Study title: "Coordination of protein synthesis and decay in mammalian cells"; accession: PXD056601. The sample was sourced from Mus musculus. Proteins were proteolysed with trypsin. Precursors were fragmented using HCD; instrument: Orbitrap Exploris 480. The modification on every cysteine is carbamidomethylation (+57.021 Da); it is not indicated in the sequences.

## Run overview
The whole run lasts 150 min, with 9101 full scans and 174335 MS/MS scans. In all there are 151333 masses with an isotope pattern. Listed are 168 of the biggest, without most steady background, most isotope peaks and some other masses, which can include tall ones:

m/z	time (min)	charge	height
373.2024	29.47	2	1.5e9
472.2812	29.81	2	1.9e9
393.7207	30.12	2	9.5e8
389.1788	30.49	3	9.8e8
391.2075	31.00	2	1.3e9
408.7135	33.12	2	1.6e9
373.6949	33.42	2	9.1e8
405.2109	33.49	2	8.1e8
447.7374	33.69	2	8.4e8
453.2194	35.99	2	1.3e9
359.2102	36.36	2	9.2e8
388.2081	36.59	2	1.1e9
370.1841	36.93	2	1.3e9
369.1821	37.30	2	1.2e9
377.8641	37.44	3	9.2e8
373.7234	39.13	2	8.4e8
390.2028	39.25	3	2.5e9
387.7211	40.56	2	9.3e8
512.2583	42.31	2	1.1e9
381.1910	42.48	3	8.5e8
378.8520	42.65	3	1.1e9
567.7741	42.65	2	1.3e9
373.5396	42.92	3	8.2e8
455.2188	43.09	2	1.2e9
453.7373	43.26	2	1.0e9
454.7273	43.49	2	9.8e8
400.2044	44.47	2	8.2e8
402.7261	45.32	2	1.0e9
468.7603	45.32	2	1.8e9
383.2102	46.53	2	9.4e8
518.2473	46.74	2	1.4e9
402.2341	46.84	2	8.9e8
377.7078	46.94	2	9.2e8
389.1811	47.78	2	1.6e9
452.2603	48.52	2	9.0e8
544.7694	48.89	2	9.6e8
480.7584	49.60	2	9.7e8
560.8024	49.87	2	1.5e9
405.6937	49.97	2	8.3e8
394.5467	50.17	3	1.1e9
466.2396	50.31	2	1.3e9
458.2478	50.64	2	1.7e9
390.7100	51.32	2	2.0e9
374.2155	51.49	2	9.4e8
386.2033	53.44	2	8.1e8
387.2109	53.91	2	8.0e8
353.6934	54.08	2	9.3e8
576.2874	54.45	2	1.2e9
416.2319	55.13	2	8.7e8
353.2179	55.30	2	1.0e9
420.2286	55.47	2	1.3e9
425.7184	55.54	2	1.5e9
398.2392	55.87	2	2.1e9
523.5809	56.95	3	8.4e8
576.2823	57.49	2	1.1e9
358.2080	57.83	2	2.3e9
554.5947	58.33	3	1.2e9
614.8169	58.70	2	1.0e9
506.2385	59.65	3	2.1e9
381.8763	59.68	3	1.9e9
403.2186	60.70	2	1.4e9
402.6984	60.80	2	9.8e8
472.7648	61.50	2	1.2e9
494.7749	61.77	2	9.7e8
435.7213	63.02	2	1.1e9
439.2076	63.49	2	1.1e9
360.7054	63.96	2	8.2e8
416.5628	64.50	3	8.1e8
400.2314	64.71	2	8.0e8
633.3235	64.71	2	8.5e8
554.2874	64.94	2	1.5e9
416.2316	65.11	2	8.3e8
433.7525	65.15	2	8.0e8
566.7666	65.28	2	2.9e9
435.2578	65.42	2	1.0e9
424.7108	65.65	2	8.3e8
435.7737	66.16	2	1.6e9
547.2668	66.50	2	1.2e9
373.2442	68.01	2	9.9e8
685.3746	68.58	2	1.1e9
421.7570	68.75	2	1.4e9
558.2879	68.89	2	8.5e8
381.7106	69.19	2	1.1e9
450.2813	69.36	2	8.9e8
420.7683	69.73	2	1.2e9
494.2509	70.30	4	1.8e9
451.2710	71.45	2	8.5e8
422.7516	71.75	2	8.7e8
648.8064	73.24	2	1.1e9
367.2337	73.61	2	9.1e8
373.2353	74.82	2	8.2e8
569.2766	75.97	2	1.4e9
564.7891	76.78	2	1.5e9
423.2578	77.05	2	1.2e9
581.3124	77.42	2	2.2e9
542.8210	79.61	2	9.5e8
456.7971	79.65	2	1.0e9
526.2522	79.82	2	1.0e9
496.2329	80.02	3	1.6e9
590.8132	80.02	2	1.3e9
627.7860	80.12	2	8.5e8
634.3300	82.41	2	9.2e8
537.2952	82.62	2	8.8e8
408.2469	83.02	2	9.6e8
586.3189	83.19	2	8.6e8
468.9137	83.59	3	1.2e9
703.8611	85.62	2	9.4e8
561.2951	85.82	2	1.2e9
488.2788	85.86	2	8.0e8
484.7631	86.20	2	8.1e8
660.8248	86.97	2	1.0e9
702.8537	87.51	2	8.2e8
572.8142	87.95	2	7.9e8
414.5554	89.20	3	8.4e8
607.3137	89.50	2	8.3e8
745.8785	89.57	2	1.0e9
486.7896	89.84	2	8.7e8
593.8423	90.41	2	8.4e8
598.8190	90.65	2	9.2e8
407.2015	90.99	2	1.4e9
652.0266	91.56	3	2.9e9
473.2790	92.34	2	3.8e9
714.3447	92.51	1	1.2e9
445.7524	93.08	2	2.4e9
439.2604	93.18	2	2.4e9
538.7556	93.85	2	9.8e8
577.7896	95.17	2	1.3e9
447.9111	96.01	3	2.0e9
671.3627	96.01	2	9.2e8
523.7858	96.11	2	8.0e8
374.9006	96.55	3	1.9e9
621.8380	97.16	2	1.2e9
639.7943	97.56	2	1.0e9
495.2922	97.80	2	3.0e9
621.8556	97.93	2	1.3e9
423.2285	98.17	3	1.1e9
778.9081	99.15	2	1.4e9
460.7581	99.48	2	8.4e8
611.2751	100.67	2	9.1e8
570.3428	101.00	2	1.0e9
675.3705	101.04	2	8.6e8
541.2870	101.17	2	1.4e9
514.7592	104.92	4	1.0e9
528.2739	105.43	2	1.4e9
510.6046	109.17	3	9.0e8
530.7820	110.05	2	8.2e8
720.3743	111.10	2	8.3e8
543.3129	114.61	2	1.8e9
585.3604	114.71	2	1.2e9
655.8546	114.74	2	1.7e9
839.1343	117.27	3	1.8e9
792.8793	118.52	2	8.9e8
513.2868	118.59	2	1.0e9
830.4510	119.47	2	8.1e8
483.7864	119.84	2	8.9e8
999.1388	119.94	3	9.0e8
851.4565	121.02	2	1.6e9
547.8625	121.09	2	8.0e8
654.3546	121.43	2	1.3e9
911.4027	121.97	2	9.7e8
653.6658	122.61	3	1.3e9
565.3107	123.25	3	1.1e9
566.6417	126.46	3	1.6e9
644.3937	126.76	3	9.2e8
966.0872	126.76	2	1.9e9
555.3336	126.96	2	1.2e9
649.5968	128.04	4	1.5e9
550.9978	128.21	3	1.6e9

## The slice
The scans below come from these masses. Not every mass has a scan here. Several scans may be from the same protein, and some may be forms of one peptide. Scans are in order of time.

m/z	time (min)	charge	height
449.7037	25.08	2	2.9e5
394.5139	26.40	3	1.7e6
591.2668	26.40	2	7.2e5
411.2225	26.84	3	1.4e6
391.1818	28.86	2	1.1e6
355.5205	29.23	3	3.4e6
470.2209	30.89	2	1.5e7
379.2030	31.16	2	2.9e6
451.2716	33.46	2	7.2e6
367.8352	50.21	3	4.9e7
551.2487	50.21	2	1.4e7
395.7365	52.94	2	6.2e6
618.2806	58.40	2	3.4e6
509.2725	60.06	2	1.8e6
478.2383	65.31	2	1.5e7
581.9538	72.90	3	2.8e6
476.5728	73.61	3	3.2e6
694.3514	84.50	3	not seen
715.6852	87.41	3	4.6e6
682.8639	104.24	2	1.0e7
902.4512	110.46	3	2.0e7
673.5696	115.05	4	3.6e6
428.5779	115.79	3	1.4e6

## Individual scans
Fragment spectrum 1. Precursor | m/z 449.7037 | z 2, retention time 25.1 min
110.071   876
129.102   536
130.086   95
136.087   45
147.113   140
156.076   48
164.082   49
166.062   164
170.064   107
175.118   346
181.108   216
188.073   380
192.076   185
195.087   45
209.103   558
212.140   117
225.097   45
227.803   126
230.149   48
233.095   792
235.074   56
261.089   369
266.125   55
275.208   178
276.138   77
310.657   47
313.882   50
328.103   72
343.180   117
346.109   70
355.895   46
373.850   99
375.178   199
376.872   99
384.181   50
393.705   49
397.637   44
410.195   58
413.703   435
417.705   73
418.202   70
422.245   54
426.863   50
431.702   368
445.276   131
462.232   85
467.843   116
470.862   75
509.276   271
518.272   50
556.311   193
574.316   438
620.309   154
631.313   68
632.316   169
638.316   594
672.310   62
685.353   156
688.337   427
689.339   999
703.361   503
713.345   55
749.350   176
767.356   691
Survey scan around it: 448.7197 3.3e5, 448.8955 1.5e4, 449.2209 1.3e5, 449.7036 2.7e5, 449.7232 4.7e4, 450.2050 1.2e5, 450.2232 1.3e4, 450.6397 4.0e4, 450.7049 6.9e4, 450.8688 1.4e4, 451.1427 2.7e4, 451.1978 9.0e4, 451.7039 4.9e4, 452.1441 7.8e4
Possible identities:
  MEESM[+15.9949]KK | 0.99
Source protein: Heterogeneous nuclear ribonucleoprotein M (Hnrnpm, Q9D0E1)
Fragment assignments:
- 129.102: y1-18
- 130.086: y1-17
- 147.113: y1
- 233.095: a2
- 261.089: b2
- 275.208: y2
- 310.657: y5-18^2
- 375.178: y6-18^2
- 384.181: y6^2
- 417.705: p-64^2
- 422.245: y3
- 445.276: y4-64
- 509.276: y4
- 574.316: y5-64
- 620.309: y5-18
- 638.316: y5
- 703.361: y6-64
- 749.350: y6-18
- 767.356: y6

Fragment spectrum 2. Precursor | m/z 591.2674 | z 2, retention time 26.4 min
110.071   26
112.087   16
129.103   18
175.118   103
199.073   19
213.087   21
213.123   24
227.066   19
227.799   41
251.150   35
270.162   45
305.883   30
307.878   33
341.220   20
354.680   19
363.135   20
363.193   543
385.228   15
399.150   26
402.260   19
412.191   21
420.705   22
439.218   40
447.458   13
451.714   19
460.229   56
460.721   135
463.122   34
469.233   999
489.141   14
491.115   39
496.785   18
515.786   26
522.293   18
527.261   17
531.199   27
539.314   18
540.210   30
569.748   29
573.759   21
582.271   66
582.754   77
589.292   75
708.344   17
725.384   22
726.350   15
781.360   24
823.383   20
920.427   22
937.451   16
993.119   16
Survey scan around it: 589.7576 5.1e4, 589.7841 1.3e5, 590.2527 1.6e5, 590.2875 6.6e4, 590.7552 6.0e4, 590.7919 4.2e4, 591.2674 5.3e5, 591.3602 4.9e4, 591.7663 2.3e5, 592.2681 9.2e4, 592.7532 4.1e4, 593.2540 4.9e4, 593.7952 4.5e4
Possible identities:
  EDPDGEHARR | 0.99
Source protein: Heterogeneous nuclear ribonucleoprotein M (Hnrnpm, Q9D0E1)
Fragment assignments:
- 110.071: imm. H
- 112.087: imm. R-17
- 175.118: y1
- 213.087: int DP
- 227.066: b2-18
- 354.680: y6-17^2
- 363.193: y6^2
- 385.228: y3-17
- 399.150: int PDGE
- 402.260: y3
- 412.191: y7-17^2
- 420.705: y7^2
- 460.229: y8-18^2
- 460.721: y8-17^2
- 469.233: y8^2
- 522.293: y4-17
- 539.314: y4
- 582.754: p-17^2
- 708.344: y6-17
- 725.384: y6
- 823.383: y7-17
- 920.427: y8-17
- 937.451: y8

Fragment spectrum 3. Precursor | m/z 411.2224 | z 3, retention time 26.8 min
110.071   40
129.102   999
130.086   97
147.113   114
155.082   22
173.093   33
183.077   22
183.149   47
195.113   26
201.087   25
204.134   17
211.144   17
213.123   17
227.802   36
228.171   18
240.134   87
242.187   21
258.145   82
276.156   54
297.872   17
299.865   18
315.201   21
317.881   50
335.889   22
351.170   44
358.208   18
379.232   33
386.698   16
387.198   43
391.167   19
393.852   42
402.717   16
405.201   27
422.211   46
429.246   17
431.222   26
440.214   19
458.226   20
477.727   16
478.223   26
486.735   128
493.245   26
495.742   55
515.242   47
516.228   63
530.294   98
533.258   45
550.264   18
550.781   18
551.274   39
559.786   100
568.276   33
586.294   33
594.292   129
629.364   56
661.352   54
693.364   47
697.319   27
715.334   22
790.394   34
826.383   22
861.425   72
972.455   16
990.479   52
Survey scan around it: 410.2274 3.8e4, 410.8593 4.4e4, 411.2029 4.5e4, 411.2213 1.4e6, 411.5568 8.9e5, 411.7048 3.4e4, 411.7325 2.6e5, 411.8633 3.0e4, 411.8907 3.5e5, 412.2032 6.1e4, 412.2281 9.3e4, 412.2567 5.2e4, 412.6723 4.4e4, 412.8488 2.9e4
Possible identities:
  LKEAEKQEEK | 0.99
Source protein: SLIT-ROBO Rho GTPase-activating protein 2 (Srgap2, Q91Z67) (or a close relative)
Fragment assignments:
- 129.102: y1-18
- 130.086: y1-17
- 147.113: y1
- 213.123: b4-17^2
- 242.187: b2
- 258.145: y2-18
- 276.156: y2
- 386.698: y6-18^2
- 405.201: y3
- 422.211: y7-18^2
- 431.222: y7^2
- 458.226: int KEAE
- 486.735: y8-18^2
- 495.742: y8^2
- 515.242: y4-18
- 516.228: y4-17
- 533.258: y4
- 550.781: y9-18^2
- 551.274: y9-17^2
- 559.786: y9^2
- 661.352: y5
- 790.394: y6
- 861.425: y7
- 972.455: y8-18
- 990.479: y8

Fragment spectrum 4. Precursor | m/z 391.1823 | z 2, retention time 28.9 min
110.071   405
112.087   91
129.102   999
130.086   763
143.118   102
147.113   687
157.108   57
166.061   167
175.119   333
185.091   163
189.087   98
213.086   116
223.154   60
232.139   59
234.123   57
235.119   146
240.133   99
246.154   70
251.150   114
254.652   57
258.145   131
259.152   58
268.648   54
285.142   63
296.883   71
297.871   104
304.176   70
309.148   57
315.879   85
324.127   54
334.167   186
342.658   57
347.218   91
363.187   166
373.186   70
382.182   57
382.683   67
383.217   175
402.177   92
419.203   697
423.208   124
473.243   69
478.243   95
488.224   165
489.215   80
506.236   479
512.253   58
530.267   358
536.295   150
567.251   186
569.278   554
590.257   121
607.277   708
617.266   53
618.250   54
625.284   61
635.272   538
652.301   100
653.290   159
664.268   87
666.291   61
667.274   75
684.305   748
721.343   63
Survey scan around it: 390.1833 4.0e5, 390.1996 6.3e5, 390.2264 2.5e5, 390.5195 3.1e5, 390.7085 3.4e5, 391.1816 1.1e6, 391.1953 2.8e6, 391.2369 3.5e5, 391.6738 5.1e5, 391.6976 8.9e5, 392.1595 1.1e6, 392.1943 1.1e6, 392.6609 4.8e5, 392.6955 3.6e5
Possible identities:
  PDGEHAR | 0.99
Source protein: Heterogeneous nuclear ribonucleoprotein M (Hnrnpm, Q9D0E1)
Fragment assignments:
- 110.071: imm. H
- 112.087: imm. R-17
- 157.108: y1-18
- 175.119: y1
- 185.091: a2
- 213.086: b2
- 246.154: y2
- 285.142: y5^2
- 324.127: int GEH
- 342.658: y6^2
- 382.182: p-18^2
- 383.217: y3
- 512.253: y4
- 569.278: y5
- 666.291: y6-18
- 667.274: y6-17
- 684.305: y6

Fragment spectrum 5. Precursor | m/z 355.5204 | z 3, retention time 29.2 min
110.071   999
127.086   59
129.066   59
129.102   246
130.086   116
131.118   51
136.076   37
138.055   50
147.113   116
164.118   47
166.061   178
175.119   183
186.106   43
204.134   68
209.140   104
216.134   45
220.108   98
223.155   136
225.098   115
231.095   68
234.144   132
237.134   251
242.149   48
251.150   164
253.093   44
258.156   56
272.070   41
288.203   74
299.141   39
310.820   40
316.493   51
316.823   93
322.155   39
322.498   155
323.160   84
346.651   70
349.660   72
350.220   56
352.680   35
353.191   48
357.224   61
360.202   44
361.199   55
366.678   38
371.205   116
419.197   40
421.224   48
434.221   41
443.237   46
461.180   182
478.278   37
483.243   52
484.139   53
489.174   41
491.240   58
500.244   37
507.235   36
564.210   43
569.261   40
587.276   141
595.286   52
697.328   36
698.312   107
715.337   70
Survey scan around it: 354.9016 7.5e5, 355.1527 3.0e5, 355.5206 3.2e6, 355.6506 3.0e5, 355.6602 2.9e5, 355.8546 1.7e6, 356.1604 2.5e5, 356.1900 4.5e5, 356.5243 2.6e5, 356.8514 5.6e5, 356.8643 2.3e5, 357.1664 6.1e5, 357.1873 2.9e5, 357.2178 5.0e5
Possible identities:
  VHLQSEHSK | 0.99
Source protein: Gamma-taxilin (Txlng, Q8BHN1)
Fragment assignments:
- 110.071: imm. H
- 129.102: y1-18
- 130.086: y1-17
- 147.113: y1
- 186.106: y3^2
- 209.140: a2
- 216.134: y2-18
- 223.155: int HL-28
- 225.098: int HS
- 234.144: y2
- 237.134: b2
- 242.149: int LQ
- 251.150: int HL
- 322.498: y8^3
- 349.660: y6-17^2
- 350.220: b3
- 353.191: y3-18
- 371.205: y3
- 478.278: b4
- 483.243: y8^2
- 500.244: y4
- 569.261: y5-18
- 587.276: y5
- 697.328: y6-18
- 698.312: y6-17
- 715.337: y6

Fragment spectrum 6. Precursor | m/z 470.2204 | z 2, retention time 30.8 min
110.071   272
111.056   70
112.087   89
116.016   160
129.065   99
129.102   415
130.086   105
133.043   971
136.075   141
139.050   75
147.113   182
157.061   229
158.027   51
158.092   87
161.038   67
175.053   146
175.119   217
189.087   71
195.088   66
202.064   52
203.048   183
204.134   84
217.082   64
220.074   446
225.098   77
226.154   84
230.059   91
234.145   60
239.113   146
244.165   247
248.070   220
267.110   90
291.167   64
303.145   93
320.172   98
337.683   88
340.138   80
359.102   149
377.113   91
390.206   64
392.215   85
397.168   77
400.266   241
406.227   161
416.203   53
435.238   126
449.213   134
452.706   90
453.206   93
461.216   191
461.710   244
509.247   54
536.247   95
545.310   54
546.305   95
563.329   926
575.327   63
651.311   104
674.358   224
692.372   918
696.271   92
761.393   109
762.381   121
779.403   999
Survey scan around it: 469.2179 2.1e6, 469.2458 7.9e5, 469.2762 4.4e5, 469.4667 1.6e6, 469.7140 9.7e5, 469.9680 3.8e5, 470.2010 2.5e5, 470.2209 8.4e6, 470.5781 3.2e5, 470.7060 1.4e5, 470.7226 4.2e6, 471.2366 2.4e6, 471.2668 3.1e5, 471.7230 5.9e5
Possible identities:
  CSEYRPK | 0.99
Source protein: High mobility group protein B1 (Hmgb1, P63158)
Fragment assignments:
- 112.087: imm. R-17
- 129.102: y1-18
- 130.086: y1-17
- 133.043: a1
- 136.075: imm. Y
- 147.113: y1
- 189.087: int SE-28
- 217.082: int SE
- 220.074: a2
- 226.154: y2-18
- 230.059: b2-18
- 244.165: y2
- 248.070: b2
- 320.172: int YR
- 337.683: y5-18^2
- 359.102: b3-18
- 377.113: b3
- 390.206: y6^2
- 397.168: b6^2
- 400.266: y3
- 449.213: int EYR
- 461.216: p-18^2
- 461.710: p-17^2
- 536.247: int SEYR
- 546.305: y4-17
- 563.329: y4
- 674.358: y5-18
- 692.372: y5
- 696.271: b5
- 761.393: y6-18
- 762.381: y6-17
- 779.403: y6

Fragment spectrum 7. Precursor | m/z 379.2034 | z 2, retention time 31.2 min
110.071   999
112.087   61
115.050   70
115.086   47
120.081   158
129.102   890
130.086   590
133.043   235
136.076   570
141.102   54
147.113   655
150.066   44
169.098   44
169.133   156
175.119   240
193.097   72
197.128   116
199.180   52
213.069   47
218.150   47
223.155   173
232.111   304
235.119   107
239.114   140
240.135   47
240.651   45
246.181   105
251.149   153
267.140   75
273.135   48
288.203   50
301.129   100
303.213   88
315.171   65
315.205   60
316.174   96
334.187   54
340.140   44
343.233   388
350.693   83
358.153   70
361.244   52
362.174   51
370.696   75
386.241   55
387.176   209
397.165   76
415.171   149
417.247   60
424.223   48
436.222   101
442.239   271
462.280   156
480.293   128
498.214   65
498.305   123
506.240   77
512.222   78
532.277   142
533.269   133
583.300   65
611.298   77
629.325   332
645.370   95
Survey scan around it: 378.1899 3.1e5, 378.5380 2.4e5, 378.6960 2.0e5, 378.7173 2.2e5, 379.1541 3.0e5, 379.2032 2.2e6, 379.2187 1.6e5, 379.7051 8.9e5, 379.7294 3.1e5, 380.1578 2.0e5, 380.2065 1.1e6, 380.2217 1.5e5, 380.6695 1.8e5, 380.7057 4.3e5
Possible identities:
  GGYHPVK | 0.99
Source protein: SRSF protein kinase 2 (Srpk2, O54781)
Fragment assignments:
- 110.071: imm. H
- 115.050: b2
- 129.102: y1-18
- 130.086: y1-17
- 136.076: imm. Y
- 147.113: y1
- 169.133: int PV-28
- 197.128: int PV
- 235.119: int HP
- 240.651: y4^2
- 246.181: y2
- 273.135: int YH-28
- 301.129: int YH
- 334.187: int HPV
- 343.233: y3
- 350.693: y6^2
- 358.153: int GYH
- 387.176: a4
- 397.165: b4-18
- 415.171: b4
- 462.280: y4-18
- 480.293: y4
- 512.222: b5
- 583.300: a6
- 611.298: b6

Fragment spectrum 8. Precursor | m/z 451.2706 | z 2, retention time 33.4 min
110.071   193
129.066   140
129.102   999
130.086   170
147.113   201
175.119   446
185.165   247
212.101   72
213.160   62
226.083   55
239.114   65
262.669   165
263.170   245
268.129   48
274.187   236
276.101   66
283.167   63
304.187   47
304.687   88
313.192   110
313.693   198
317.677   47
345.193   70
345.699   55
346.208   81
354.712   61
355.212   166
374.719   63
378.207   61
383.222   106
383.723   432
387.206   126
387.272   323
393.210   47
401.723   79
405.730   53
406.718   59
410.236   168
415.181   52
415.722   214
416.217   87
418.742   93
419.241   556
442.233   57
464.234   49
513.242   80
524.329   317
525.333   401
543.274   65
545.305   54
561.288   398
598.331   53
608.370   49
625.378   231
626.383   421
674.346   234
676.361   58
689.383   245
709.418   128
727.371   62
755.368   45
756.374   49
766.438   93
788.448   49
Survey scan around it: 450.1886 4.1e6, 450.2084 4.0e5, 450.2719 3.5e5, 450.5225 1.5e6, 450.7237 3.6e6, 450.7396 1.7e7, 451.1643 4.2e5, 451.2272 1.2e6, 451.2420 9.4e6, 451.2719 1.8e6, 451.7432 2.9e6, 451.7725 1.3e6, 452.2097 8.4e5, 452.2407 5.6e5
Possible identities:
  LVKPSTEK | 0.99
Source protein: Ubiquitin-like modifier-activating enzyme 6 (Uba6, Q8C7R4)
Fragment assignments:
- 129.102: y1-18
- 130.086: y1-17
- 147.113: y1
- 185.165: a2
- 213.160: b2
- 263.170: b5^2
- 304.687: b6-18^2
- 313.693: b6^2
- 345.193: y6^2
- 415.181: int PSTE
- 464.234: y4
- 525.333: b5
- 543.274: y5-18
- 561.288: y5
- 608.370: b6-18
- 626.383: b6
- 689.383: y6
- 788.448: y7
Probable second peptide in the scan: AGM[+15.9949]THIVR [z=2] - b2 129.066, y1 175.119, y2 274.187, b3 276.101, y3 387.272, y4 524.329, y5 625.378

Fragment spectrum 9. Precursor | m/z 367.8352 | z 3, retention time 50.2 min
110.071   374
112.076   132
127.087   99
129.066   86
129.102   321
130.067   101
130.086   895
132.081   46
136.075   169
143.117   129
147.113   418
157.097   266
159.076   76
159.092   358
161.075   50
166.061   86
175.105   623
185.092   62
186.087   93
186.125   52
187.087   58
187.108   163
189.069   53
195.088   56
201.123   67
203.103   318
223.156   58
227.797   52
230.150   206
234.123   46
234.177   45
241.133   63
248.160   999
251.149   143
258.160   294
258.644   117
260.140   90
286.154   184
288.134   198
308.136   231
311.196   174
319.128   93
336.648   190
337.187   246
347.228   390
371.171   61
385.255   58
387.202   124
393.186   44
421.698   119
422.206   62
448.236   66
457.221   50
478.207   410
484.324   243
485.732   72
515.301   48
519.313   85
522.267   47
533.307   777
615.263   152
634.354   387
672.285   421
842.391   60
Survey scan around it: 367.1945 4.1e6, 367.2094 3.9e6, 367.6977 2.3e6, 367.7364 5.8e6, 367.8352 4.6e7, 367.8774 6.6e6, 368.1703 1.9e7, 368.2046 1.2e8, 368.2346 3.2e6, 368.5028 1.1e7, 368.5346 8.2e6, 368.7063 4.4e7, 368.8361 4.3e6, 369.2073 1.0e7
Possible identities:
  MGAGLGHGMDR | 0.99
Source protein: Heterogeneous nuclear ribonucleoprotein M (Hnrnpm, Q9D0E1)
Fragment assignments:
- 110.071: imm. H
- 161.075: a2
- 189.069: b2
- 308.136: y5^2
- 336.648: y6^2
- 393.186: y7^2
- 421.698: y8^2
- 457.221: y9^2
- 478.207: y4
- 485.732: y10^2
- 615.263: y5
- 672.285: y6
- 842.391: y8

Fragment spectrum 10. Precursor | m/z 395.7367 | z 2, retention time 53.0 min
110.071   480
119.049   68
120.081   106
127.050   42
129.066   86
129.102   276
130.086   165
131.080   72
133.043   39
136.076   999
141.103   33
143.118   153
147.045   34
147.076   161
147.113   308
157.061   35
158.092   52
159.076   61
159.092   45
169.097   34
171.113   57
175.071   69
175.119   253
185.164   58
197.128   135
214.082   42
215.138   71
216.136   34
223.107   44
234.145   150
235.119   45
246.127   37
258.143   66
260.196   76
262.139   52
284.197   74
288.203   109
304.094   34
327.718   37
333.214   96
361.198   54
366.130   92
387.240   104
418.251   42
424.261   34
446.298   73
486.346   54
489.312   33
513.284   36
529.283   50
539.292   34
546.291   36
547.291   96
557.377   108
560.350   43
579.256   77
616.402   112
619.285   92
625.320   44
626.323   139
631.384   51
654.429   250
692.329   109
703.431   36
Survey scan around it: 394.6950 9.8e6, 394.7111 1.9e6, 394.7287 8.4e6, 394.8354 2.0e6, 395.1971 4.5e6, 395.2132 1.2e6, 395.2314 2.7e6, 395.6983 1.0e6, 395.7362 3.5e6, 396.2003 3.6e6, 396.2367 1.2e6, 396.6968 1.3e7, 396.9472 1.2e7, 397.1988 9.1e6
Possible identities:
  SSGLIVSK | 0.99
Source protein: Dipeptidyl peptidase 9 (Dpp9, Q8BVG4)
Fragment assignments:
- 129.102: y1-18
- 130.086: y1-17
- 147.076: a2
- 147.113: y1
- 157.061: b2-18
- 175.071: b2
- 214.082: b3-18
- 215.138: y4-17^2
- 216.136: y2-18
- 234.145: y2
- 258.143: int SGL
- 284.197: int GLI
- 333.214: y3
- 446.298: y4
- 616.402: y6
- 703.431: y7

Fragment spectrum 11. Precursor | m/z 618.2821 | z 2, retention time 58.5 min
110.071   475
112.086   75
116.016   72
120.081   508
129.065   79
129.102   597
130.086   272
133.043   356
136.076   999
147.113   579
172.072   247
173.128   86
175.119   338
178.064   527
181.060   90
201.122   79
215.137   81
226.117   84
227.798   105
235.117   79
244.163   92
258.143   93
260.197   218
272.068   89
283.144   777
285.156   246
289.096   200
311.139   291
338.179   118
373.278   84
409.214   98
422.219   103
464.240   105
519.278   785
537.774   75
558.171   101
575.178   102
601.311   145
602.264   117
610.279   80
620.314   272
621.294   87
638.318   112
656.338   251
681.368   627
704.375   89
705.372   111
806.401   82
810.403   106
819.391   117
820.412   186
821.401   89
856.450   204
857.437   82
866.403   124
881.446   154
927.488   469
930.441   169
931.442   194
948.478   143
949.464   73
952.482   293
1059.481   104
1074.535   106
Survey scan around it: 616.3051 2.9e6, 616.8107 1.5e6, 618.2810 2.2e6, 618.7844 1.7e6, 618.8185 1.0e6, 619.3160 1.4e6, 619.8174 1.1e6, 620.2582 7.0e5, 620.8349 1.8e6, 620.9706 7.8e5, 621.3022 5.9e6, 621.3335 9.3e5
Possible identities:
  CQQDSDELLK | 0.90
Source protein: Ubiquitin-like modifier-activating enzyme 6 (Uba6, Q8C7R4)
Fragment assignments:
- 129.102: y1-18
- 130.086: y1-17
- 133.043: a1
- 147.113: y1
- 260.197: y2
- 272.068: b2-17
- 289.096: b2
- 373.278: y3
- 704.375: y6
- 930.441: y8-17
- 931.442: y8-17 isotope

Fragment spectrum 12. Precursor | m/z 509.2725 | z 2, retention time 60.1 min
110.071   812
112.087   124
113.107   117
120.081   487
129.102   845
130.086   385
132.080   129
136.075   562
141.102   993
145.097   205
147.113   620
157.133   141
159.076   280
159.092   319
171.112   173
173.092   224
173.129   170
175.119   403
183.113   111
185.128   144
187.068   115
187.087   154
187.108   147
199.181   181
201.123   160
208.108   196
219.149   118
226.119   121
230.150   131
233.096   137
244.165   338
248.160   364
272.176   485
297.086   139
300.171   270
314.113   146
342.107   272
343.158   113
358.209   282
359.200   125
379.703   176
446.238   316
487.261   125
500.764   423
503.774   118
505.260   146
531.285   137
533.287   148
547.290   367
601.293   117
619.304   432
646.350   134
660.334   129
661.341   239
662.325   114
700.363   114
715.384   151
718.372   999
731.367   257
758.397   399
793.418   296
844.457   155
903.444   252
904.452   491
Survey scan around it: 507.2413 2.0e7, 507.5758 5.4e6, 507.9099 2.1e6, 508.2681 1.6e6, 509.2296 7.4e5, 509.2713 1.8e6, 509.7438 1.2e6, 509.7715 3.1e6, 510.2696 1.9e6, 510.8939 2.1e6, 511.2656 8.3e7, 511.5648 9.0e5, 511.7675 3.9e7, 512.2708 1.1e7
Possible identities:
  IWVNEQTK | 0.99
Source protein: Dipeptidyl peptidase 9 (Dpp9, Q8BVG4)
Fragment assignments:
- 129.102: y1-18
- 130.086: y1-17
- 147.113: y1
- 159.092: imm. W
- 230.150: y2-18
- 248.160: y2
- 272.176: a2
- 300.171: b2
- 343.158: int VNE
- 358.209: y3-18
- 505.260: y4
- 601.293: y5-18
- 619.304: y5
- 700.363: y6-18
- 718.372: y6
- 904.452: y7

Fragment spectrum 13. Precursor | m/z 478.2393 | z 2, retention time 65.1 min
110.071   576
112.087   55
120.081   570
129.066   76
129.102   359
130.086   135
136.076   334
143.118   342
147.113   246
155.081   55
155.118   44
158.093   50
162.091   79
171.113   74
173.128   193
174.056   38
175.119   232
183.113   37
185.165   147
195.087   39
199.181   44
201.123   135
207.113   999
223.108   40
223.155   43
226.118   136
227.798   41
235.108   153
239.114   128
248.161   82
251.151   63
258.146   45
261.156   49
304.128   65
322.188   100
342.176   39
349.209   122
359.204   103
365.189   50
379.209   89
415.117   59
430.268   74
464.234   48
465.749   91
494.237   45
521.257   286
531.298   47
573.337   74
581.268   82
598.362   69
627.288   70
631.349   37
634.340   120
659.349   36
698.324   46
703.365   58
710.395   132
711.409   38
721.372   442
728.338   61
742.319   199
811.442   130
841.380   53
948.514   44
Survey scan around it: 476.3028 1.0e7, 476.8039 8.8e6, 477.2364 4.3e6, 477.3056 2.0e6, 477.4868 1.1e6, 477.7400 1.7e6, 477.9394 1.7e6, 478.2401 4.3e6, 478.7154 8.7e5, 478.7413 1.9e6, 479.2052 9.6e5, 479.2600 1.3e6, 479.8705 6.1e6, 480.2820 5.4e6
Possible identities:
  SFSIGDTTK | 0.99
Source protein: Ubiquitin-like modifier-activating enzyme 6 (Uba6, Q8C7R4)
Fragment assignments:
- 120.081: imm. F
- 129.102: y1-18
- 130.086: y1-17
- 147.113: y1
- 207.113: a2
- 235.108: b2
- 248.161: y2
- 258.146: int SIG
- 304.128: b3-18
- 349.209: y3
- 464.234: y4
- 521.257: y5
- 634.340: y6
- 703.365: y7-18
- 721.372: y7

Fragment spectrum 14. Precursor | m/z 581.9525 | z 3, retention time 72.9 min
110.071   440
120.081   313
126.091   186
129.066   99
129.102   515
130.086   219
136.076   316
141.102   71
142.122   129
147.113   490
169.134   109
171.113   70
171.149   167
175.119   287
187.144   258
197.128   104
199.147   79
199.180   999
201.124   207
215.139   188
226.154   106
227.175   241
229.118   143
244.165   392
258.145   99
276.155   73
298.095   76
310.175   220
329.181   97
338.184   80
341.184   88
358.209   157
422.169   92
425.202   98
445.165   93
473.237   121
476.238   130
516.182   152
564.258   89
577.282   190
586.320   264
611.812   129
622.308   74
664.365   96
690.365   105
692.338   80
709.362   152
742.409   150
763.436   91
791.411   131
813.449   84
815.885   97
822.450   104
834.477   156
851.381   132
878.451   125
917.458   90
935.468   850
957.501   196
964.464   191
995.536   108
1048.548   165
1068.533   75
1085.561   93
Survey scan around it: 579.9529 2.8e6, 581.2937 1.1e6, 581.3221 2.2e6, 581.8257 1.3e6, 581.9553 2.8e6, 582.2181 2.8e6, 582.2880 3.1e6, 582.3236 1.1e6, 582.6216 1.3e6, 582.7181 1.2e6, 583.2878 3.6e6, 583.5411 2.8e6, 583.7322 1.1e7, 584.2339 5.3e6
Possible identities:
  LTFCHQGSAGVLDNPK | 0.99
Source protein: Dipeptidyl peptidase 9 (Dpp9, Q8BVG4)
Fragment assignments:
- 110.071: imm. H
- 120.081: imm. F
- 129.102: y1-18
- 130.086: y1-17
- 147.113: y1
- 187.144: a2
- 197.128: b2-18
- 215.139: b2
- 226.154: y2-18
- 244.165: y2
- 341.184: y3-17
- 358.209: y3
- 445.165: int FCH
- 473.237: y4
- 586.320: y5
- 611.812: y12^2
- 742.409: y7
- 813.449: y8
- 815.885: y15^2
- 957.501: y10
- 1068.533: y11-17
- 1085.561: y11

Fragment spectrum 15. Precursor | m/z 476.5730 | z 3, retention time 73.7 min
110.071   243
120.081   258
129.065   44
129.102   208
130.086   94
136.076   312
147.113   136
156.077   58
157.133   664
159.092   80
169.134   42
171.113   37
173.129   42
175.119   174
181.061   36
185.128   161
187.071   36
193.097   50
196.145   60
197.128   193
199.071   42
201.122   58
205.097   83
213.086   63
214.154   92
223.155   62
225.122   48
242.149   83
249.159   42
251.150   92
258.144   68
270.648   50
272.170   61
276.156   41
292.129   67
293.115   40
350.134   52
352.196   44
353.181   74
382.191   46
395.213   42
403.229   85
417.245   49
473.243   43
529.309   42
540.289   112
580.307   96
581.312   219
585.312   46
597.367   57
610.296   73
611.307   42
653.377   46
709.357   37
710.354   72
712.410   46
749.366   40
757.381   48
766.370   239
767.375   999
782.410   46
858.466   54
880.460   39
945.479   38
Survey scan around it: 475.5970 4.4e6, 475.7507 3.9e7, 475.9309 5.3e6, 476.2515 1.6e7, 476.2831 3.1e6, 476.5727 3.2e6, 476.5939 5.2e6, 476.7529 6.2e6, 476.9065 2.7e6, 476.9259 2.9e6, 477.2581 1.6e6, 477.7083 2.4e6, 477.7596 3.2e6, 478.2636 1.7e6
Possible identities:
  EDPDLSELEKPR | 0.90
Source protein: Sister chromatid cohesion protein PDS5 homolog B (Pds5b, Q4VA53)
Fragment assignments:
- 175.119: y1
- 272.170: y2
- 395.213: y10^3
- 529.309: y4
- 858.466: y7

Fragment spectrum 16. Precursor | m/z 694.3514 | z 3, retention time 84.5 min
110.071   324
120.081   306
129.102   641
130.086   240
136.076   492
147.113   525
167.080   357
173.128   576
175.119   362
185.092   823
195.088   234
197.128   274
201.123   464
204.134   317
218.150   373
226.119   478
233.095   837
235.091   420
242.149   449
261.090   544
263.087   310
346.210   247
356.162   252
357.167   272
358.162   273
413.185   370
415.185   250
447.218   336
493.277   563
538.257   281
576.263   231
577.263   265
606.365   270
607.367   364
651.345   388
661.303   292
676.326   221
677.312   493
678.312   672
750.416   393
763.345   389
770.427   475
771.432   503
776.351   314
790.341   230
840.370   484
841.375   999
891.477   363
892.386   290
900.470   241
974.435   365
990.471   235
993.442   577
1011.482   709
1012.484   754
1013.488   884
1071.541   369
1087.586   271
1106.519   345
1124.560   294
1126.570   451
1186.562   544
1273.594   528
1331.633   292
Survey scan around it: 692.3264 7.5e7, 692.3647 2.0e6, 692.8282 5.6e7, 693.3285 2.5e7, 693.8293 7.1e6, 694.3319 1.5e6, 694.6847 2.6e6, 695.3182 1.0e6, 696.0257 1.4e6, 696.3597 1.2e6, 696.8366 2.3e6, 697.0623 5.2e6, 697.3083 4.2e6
Possible identities:
  GHTEIIVPQLTESYNSHR | 0.99
Source protein: Ubiquitin-like modifier-activating enzyme 6 (Uba6, Q8C7R4)
Fragment assignments:
- 110.071: imm. H
- 136.076: imm. Y
- 175.119: y1
- 195.088: b2
- 538.257: b5
- 651.345: b6
- 676.326: y5
- 750.416: b7
- 763.345: y6
- 892.386: y7
- 993.442: y8
- 1106.519: y9
- 1331.633: y11

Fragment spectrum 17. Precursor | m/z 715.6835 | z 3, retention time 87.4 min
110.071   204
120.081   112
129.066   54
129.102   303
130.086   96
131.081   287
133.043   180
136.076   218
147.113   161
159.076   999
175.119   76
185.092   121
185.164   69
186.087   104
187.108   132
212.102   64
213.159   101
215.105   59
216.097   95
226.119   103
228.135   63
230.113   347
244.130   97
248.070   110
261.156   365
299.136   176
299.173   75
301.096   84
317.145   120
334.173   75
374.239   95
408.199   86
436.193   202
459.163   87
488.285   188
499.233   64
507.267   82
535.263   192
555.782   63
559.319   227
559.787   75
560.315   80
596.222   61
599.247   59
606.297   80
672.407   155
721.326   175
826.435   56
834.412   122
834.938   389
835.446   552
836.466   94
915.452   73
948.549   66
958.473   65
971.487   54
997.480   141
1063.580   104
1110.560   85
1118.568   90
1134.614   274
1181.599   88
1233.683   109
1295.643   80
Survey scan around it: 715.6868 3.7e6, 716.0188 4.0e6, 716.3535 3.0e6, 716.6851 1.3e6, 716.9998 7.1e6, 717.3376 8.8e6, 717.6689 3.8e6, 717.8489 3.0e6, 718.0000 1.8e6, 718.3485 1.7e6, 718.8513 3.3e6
Possible identities:
  TGASCPSGGHVADIYLANINK | 0.99
Source protein: SLIT-ROBO Rho GTPase-activating protein 2 (Srgap2, Q91Z67)
Fragment assignments:
- 110.071: imm. H
- 129.066: int GA
- 129.102: y1-18
- 130.086: y1-17
- 131.081: y2^2
- 133.043: imm. C(cam)
- 136.076: imm. Y
- 147.113: y1
- 159.076: b2
- 185.092: int PS
- 186.087: int AN
- 212.102: b3-18
- 216.097: int GAS
- 228.135: int NI
- 230.113: b3
- 244.130: y2-17
- 248.070: int SC
- 261.156: y2
- 299.136: b4-18
- 299.173: int LAN
- 317.145: b4
- 374.239: y3
- 436.193: int PSGGH
- 459.163: b5-18
- 488.285: y4
- 535.263: int PSGGHV
- 559.319: y5
- 599.247: b13^2
- 672.407: y6
- 834.938: y16^2
- 835.446: y16^2 isotope
- 948.549: y8
- 958.473: y18^2
- 1063.580: y9
- 1134.614: y10
- 1233.683: y11

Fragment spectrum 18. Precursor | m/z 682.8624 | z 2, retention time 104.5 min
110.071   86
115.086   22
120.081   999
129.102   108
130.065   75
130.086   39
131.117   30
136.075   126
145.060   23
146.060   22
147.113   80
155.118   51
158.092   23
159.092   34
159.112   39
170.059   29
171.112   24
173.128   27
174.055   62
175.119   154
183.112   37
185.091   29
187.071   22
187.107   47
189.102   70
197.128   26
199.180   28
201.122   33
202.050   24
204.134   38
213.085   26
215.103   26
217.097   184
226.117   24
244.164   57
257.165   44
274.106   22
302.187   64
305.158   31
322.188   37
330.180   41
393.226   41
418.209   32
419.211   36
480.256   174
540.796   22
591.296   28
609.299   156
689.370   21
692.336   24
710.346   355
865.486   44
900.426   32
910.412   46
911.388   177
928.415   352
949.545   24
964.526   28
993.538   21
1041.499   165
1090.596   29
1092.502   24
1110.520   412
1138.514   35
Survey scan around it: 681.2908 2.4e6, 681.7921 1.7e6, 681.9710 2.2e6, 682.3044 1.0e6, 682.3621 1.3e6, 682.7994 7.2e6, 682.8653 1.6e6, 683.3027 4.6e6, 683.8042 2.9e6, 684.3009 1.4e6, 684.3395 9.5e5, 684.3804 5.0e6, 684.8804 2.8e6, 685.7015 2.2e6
Possible identities: no reliable match

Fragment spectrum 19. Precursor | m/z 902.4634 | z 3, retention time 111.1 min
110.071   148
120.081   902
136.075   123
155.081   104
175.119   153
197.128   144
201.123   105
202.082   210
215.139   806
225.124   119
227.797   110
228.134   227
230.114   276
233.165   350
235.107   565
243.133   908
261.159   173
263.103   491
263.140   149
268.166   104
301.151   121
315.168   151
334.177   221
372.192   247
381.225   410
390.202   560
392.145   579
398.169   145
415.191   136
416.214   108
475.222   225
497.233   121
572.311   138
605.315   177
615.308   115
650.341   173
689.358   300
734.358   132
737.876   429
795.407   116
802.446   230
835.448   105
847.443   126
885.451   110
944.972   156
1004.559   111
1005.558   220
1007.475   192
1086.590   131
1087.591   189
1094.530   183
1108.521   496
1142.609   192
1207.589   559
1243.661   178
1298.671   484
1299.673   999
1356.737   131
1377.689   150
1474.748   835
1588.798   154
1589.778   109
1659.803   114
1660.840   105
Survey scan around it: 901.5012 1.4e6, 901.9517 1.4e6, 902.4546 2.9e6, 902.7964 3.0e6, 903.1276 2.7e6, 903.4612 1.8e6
Possible identities:
  EIFISNITQANPGIVTCLESHPHK | 0.99
Source protein: Ubiquitin-like modifier-activating enzyme 6 (Uba6, Q8C7R4)
Fragment assignments:
- 110.071: imm. H
- 120.081: imm. F
- 155.081: int PG
- 201.123: int IS
- 202.082: int SN
- 215.139: a2
- 225.124: b2-18
- 228.134: int NI
- 230.114: int TQ
- 233.165: int IF-28
- 243.133: b2
- 261.159: int IF
- 268.166: int PGI
- 301.151: int TQA
- 315.168: int ISN
- 372.192: b3-18
- 381.225: y3
- 390.202: b3
- 415.191: int TQAN
- 416.214: int SNIT
- 572.311: b5-18
- 605.315: y5
- 689.358: y12^2
- 734.358: y6
- 737.876: y13^2
- 847.443: y7
- 944.972: y17^2
- 1007.475: y8
- 1108.521: y9
- 1207.589: y10
- 1377.689: y12
- 1474.748: y13
- 1588.798: y14

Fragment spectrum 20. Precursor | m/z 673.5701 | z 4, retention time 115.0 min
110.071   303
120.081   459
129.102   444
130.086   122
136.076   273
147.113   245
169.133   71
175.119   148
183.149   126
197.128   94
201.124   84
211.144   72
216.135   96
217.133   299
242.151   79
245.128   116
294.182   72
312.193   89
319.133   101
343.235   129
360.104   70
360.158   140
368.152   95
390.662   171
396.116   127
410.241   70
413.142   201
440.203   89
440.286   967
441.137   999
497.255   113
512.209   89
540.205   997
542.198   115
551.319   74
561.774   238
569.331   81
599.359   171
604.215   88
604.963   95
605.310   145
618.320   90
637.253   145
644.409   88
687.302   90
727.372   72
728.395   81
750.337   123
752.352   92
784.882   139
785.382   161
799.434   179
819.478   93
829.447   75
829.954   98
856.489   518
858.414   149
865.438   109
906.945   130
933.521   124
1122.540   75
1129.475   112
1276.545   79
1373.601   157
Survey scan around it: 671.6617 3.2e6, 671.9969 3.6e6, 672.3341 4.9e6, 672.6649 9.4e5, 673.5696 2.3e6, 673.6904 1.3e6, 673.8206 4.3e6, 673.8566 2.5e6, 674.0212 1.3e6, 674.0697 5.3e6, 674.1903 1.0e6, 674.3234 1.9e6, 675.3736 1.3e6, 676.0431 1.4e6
Possible identities:
  MGAGLGHGMDRVGSEIERMGLVM[+15.9949]DR via the M+1 peak | 0.35
  MGAGLGHGMDRVGSEIERM[+15.9949]GLVMDR via the M+1 peak | 0.20
  something else | 0.45
These differ only in where the modification sits.
Source protein: Heterogeneous nuclear ribonucleoprotein M (Hnrnpm, Q9D0E1), if the peptide is right
Fragment assignments (best match):
- 110.071: imm. H
- 175.119: y1
- 497.255: y8^2
- 561.774: y9^2
- 618.320: y10^2
- 784.882: b16^2
- 785.382: b16^2 isotope
- 1122.540: y9

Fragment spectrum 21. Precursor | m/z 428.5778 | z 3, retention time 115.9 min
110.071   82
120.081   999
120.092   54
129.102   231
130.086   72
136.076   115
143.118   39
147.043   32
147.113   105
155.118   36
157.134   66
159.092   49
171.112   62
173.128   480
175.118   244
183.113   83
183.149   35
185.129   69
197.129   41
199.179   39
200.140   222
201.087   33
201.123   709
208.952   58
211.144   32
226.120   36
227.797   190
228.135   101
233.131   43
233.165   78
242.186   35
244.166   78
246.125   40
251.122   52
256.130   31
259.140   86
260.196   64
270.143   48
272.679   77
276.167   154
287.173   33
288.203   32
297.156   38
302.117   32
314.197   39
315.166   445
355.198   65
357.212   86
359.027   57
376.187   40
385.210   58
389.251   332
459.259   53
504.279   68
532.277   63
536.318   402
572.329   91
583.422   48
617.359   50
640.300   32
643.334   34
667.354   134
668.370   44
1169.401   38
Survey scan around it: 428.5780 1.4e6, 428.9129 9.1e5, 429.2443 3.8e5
Possible identities:
  LKDIFMFITR | 0.98
Source protein: Sister chromatid cohesion protein PDS5 homolog B (Pds5b, Q4VA53)
Fragment assignments:
- 120.081: imm. F
- 175.118: y1
- 242.186: b2
- 259.140: y2-17
- 276.167: y2
- 357.212: b3
- 376.187: int DIF
- 389.251: y3
- 504.279: int KDIF
- 536.318: y4
- 617.359: b5
- 667.354: y5

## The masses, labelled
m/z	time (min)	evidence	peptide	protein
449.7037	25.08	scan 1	MEESM[+15.9949]KK	Hnrnpm
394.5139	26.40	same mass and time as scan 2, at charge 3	EDPDGEHARR	Hnrnpm
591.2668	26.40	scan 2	EDPDGEHARR	Hnrnpm
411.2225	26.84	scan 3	LKEAEKQEEK	Srgap2 (or a close relative)
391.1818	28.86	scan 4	PDGEHAR	Hnrnpm
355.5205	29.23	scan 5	VHLQSEHSK	Txlng
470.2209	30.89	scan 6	CSEYRPK	Hmgb1
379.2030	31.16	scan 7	GGYHPVK	Srpk2
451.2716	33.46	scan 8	LVKPSTEK	Uba6
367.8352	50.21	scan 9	MGAGLGHGMDR	Hnrnpm
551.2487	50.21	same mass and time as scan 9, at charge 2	MGAGLGHGMDR	Hnrnpm
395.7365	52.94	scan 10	SSGLIVSK	Dpp9
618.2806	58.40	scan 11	CQQDSDELLK	Uba6
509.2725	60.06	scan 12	IWVNEQTK	Dpp9
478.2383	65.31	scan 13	SFSIGDTTK	Uba6
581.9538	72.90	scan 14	LTFCHQGSAGVLDNPK	Dpp9
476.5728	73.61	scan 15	EDPDLSELEKPR	Pds5b
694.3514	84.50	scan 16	GHTEIIVPQLTESYNSHR	Uba6
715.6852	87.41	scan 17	TGASCPSGGHVADIYLANINK	Srgap2
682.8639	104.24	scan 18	not assigned	-
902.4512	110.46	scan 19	EIFISNITQANPGIVTCLESHPHK	Uba6
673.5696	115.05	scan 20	MGAGLGHGMDRVGSEIERMGLVM[+15.9949]DR via the M+1 peak (only a guess)	Hnrnpm, if the peptide is right
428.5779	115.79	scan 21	LKDIFMFITR	Pds5b

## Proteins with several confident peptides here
- Scans 1, 2, 4 and 9: 4 peptides of Heterogeneous nuclear ribonucleoprotein M (Hnrnpm, Q9D0E1). These scans cover residues 120-126, 145-154 and 418-428 of its 729 residues. Scan 20 may belong here too.
- Scans 3 and 17: 2 peptides of SLIT-ROBO Rho GTPase-activating protein 2 (Srgap2, Q91Z67). These scans cover residues 181-190 and 816-836 of its 1071 residues. 1 of the peptides could also come from a close relative.
- Scans 8, 11, 13, 16 and 19: 5 peptides of Ubiquitin-like modifier-activating enzyme 6 (Uba6, Q8C7R4). These scans cover residues 215-238, 270-278, 347-356, 598-615 and 1012-1019 of its 1053 residues.
- Scans 10, 12 and 14: 3 peptides of Dipeptidyl peptidase 9 (Dpp9, Q8BVG4). These scans cover residues 43-50, 221-236 and 503-510 of its 862 residues.
- Scans 15 and 21: 2 peptides of Sister chromatid cohesion protein PDS5 homolog B (Pds5b, Q4VA53). These scans cover residues 103-112 and 1202-1213 of its 1446 residues.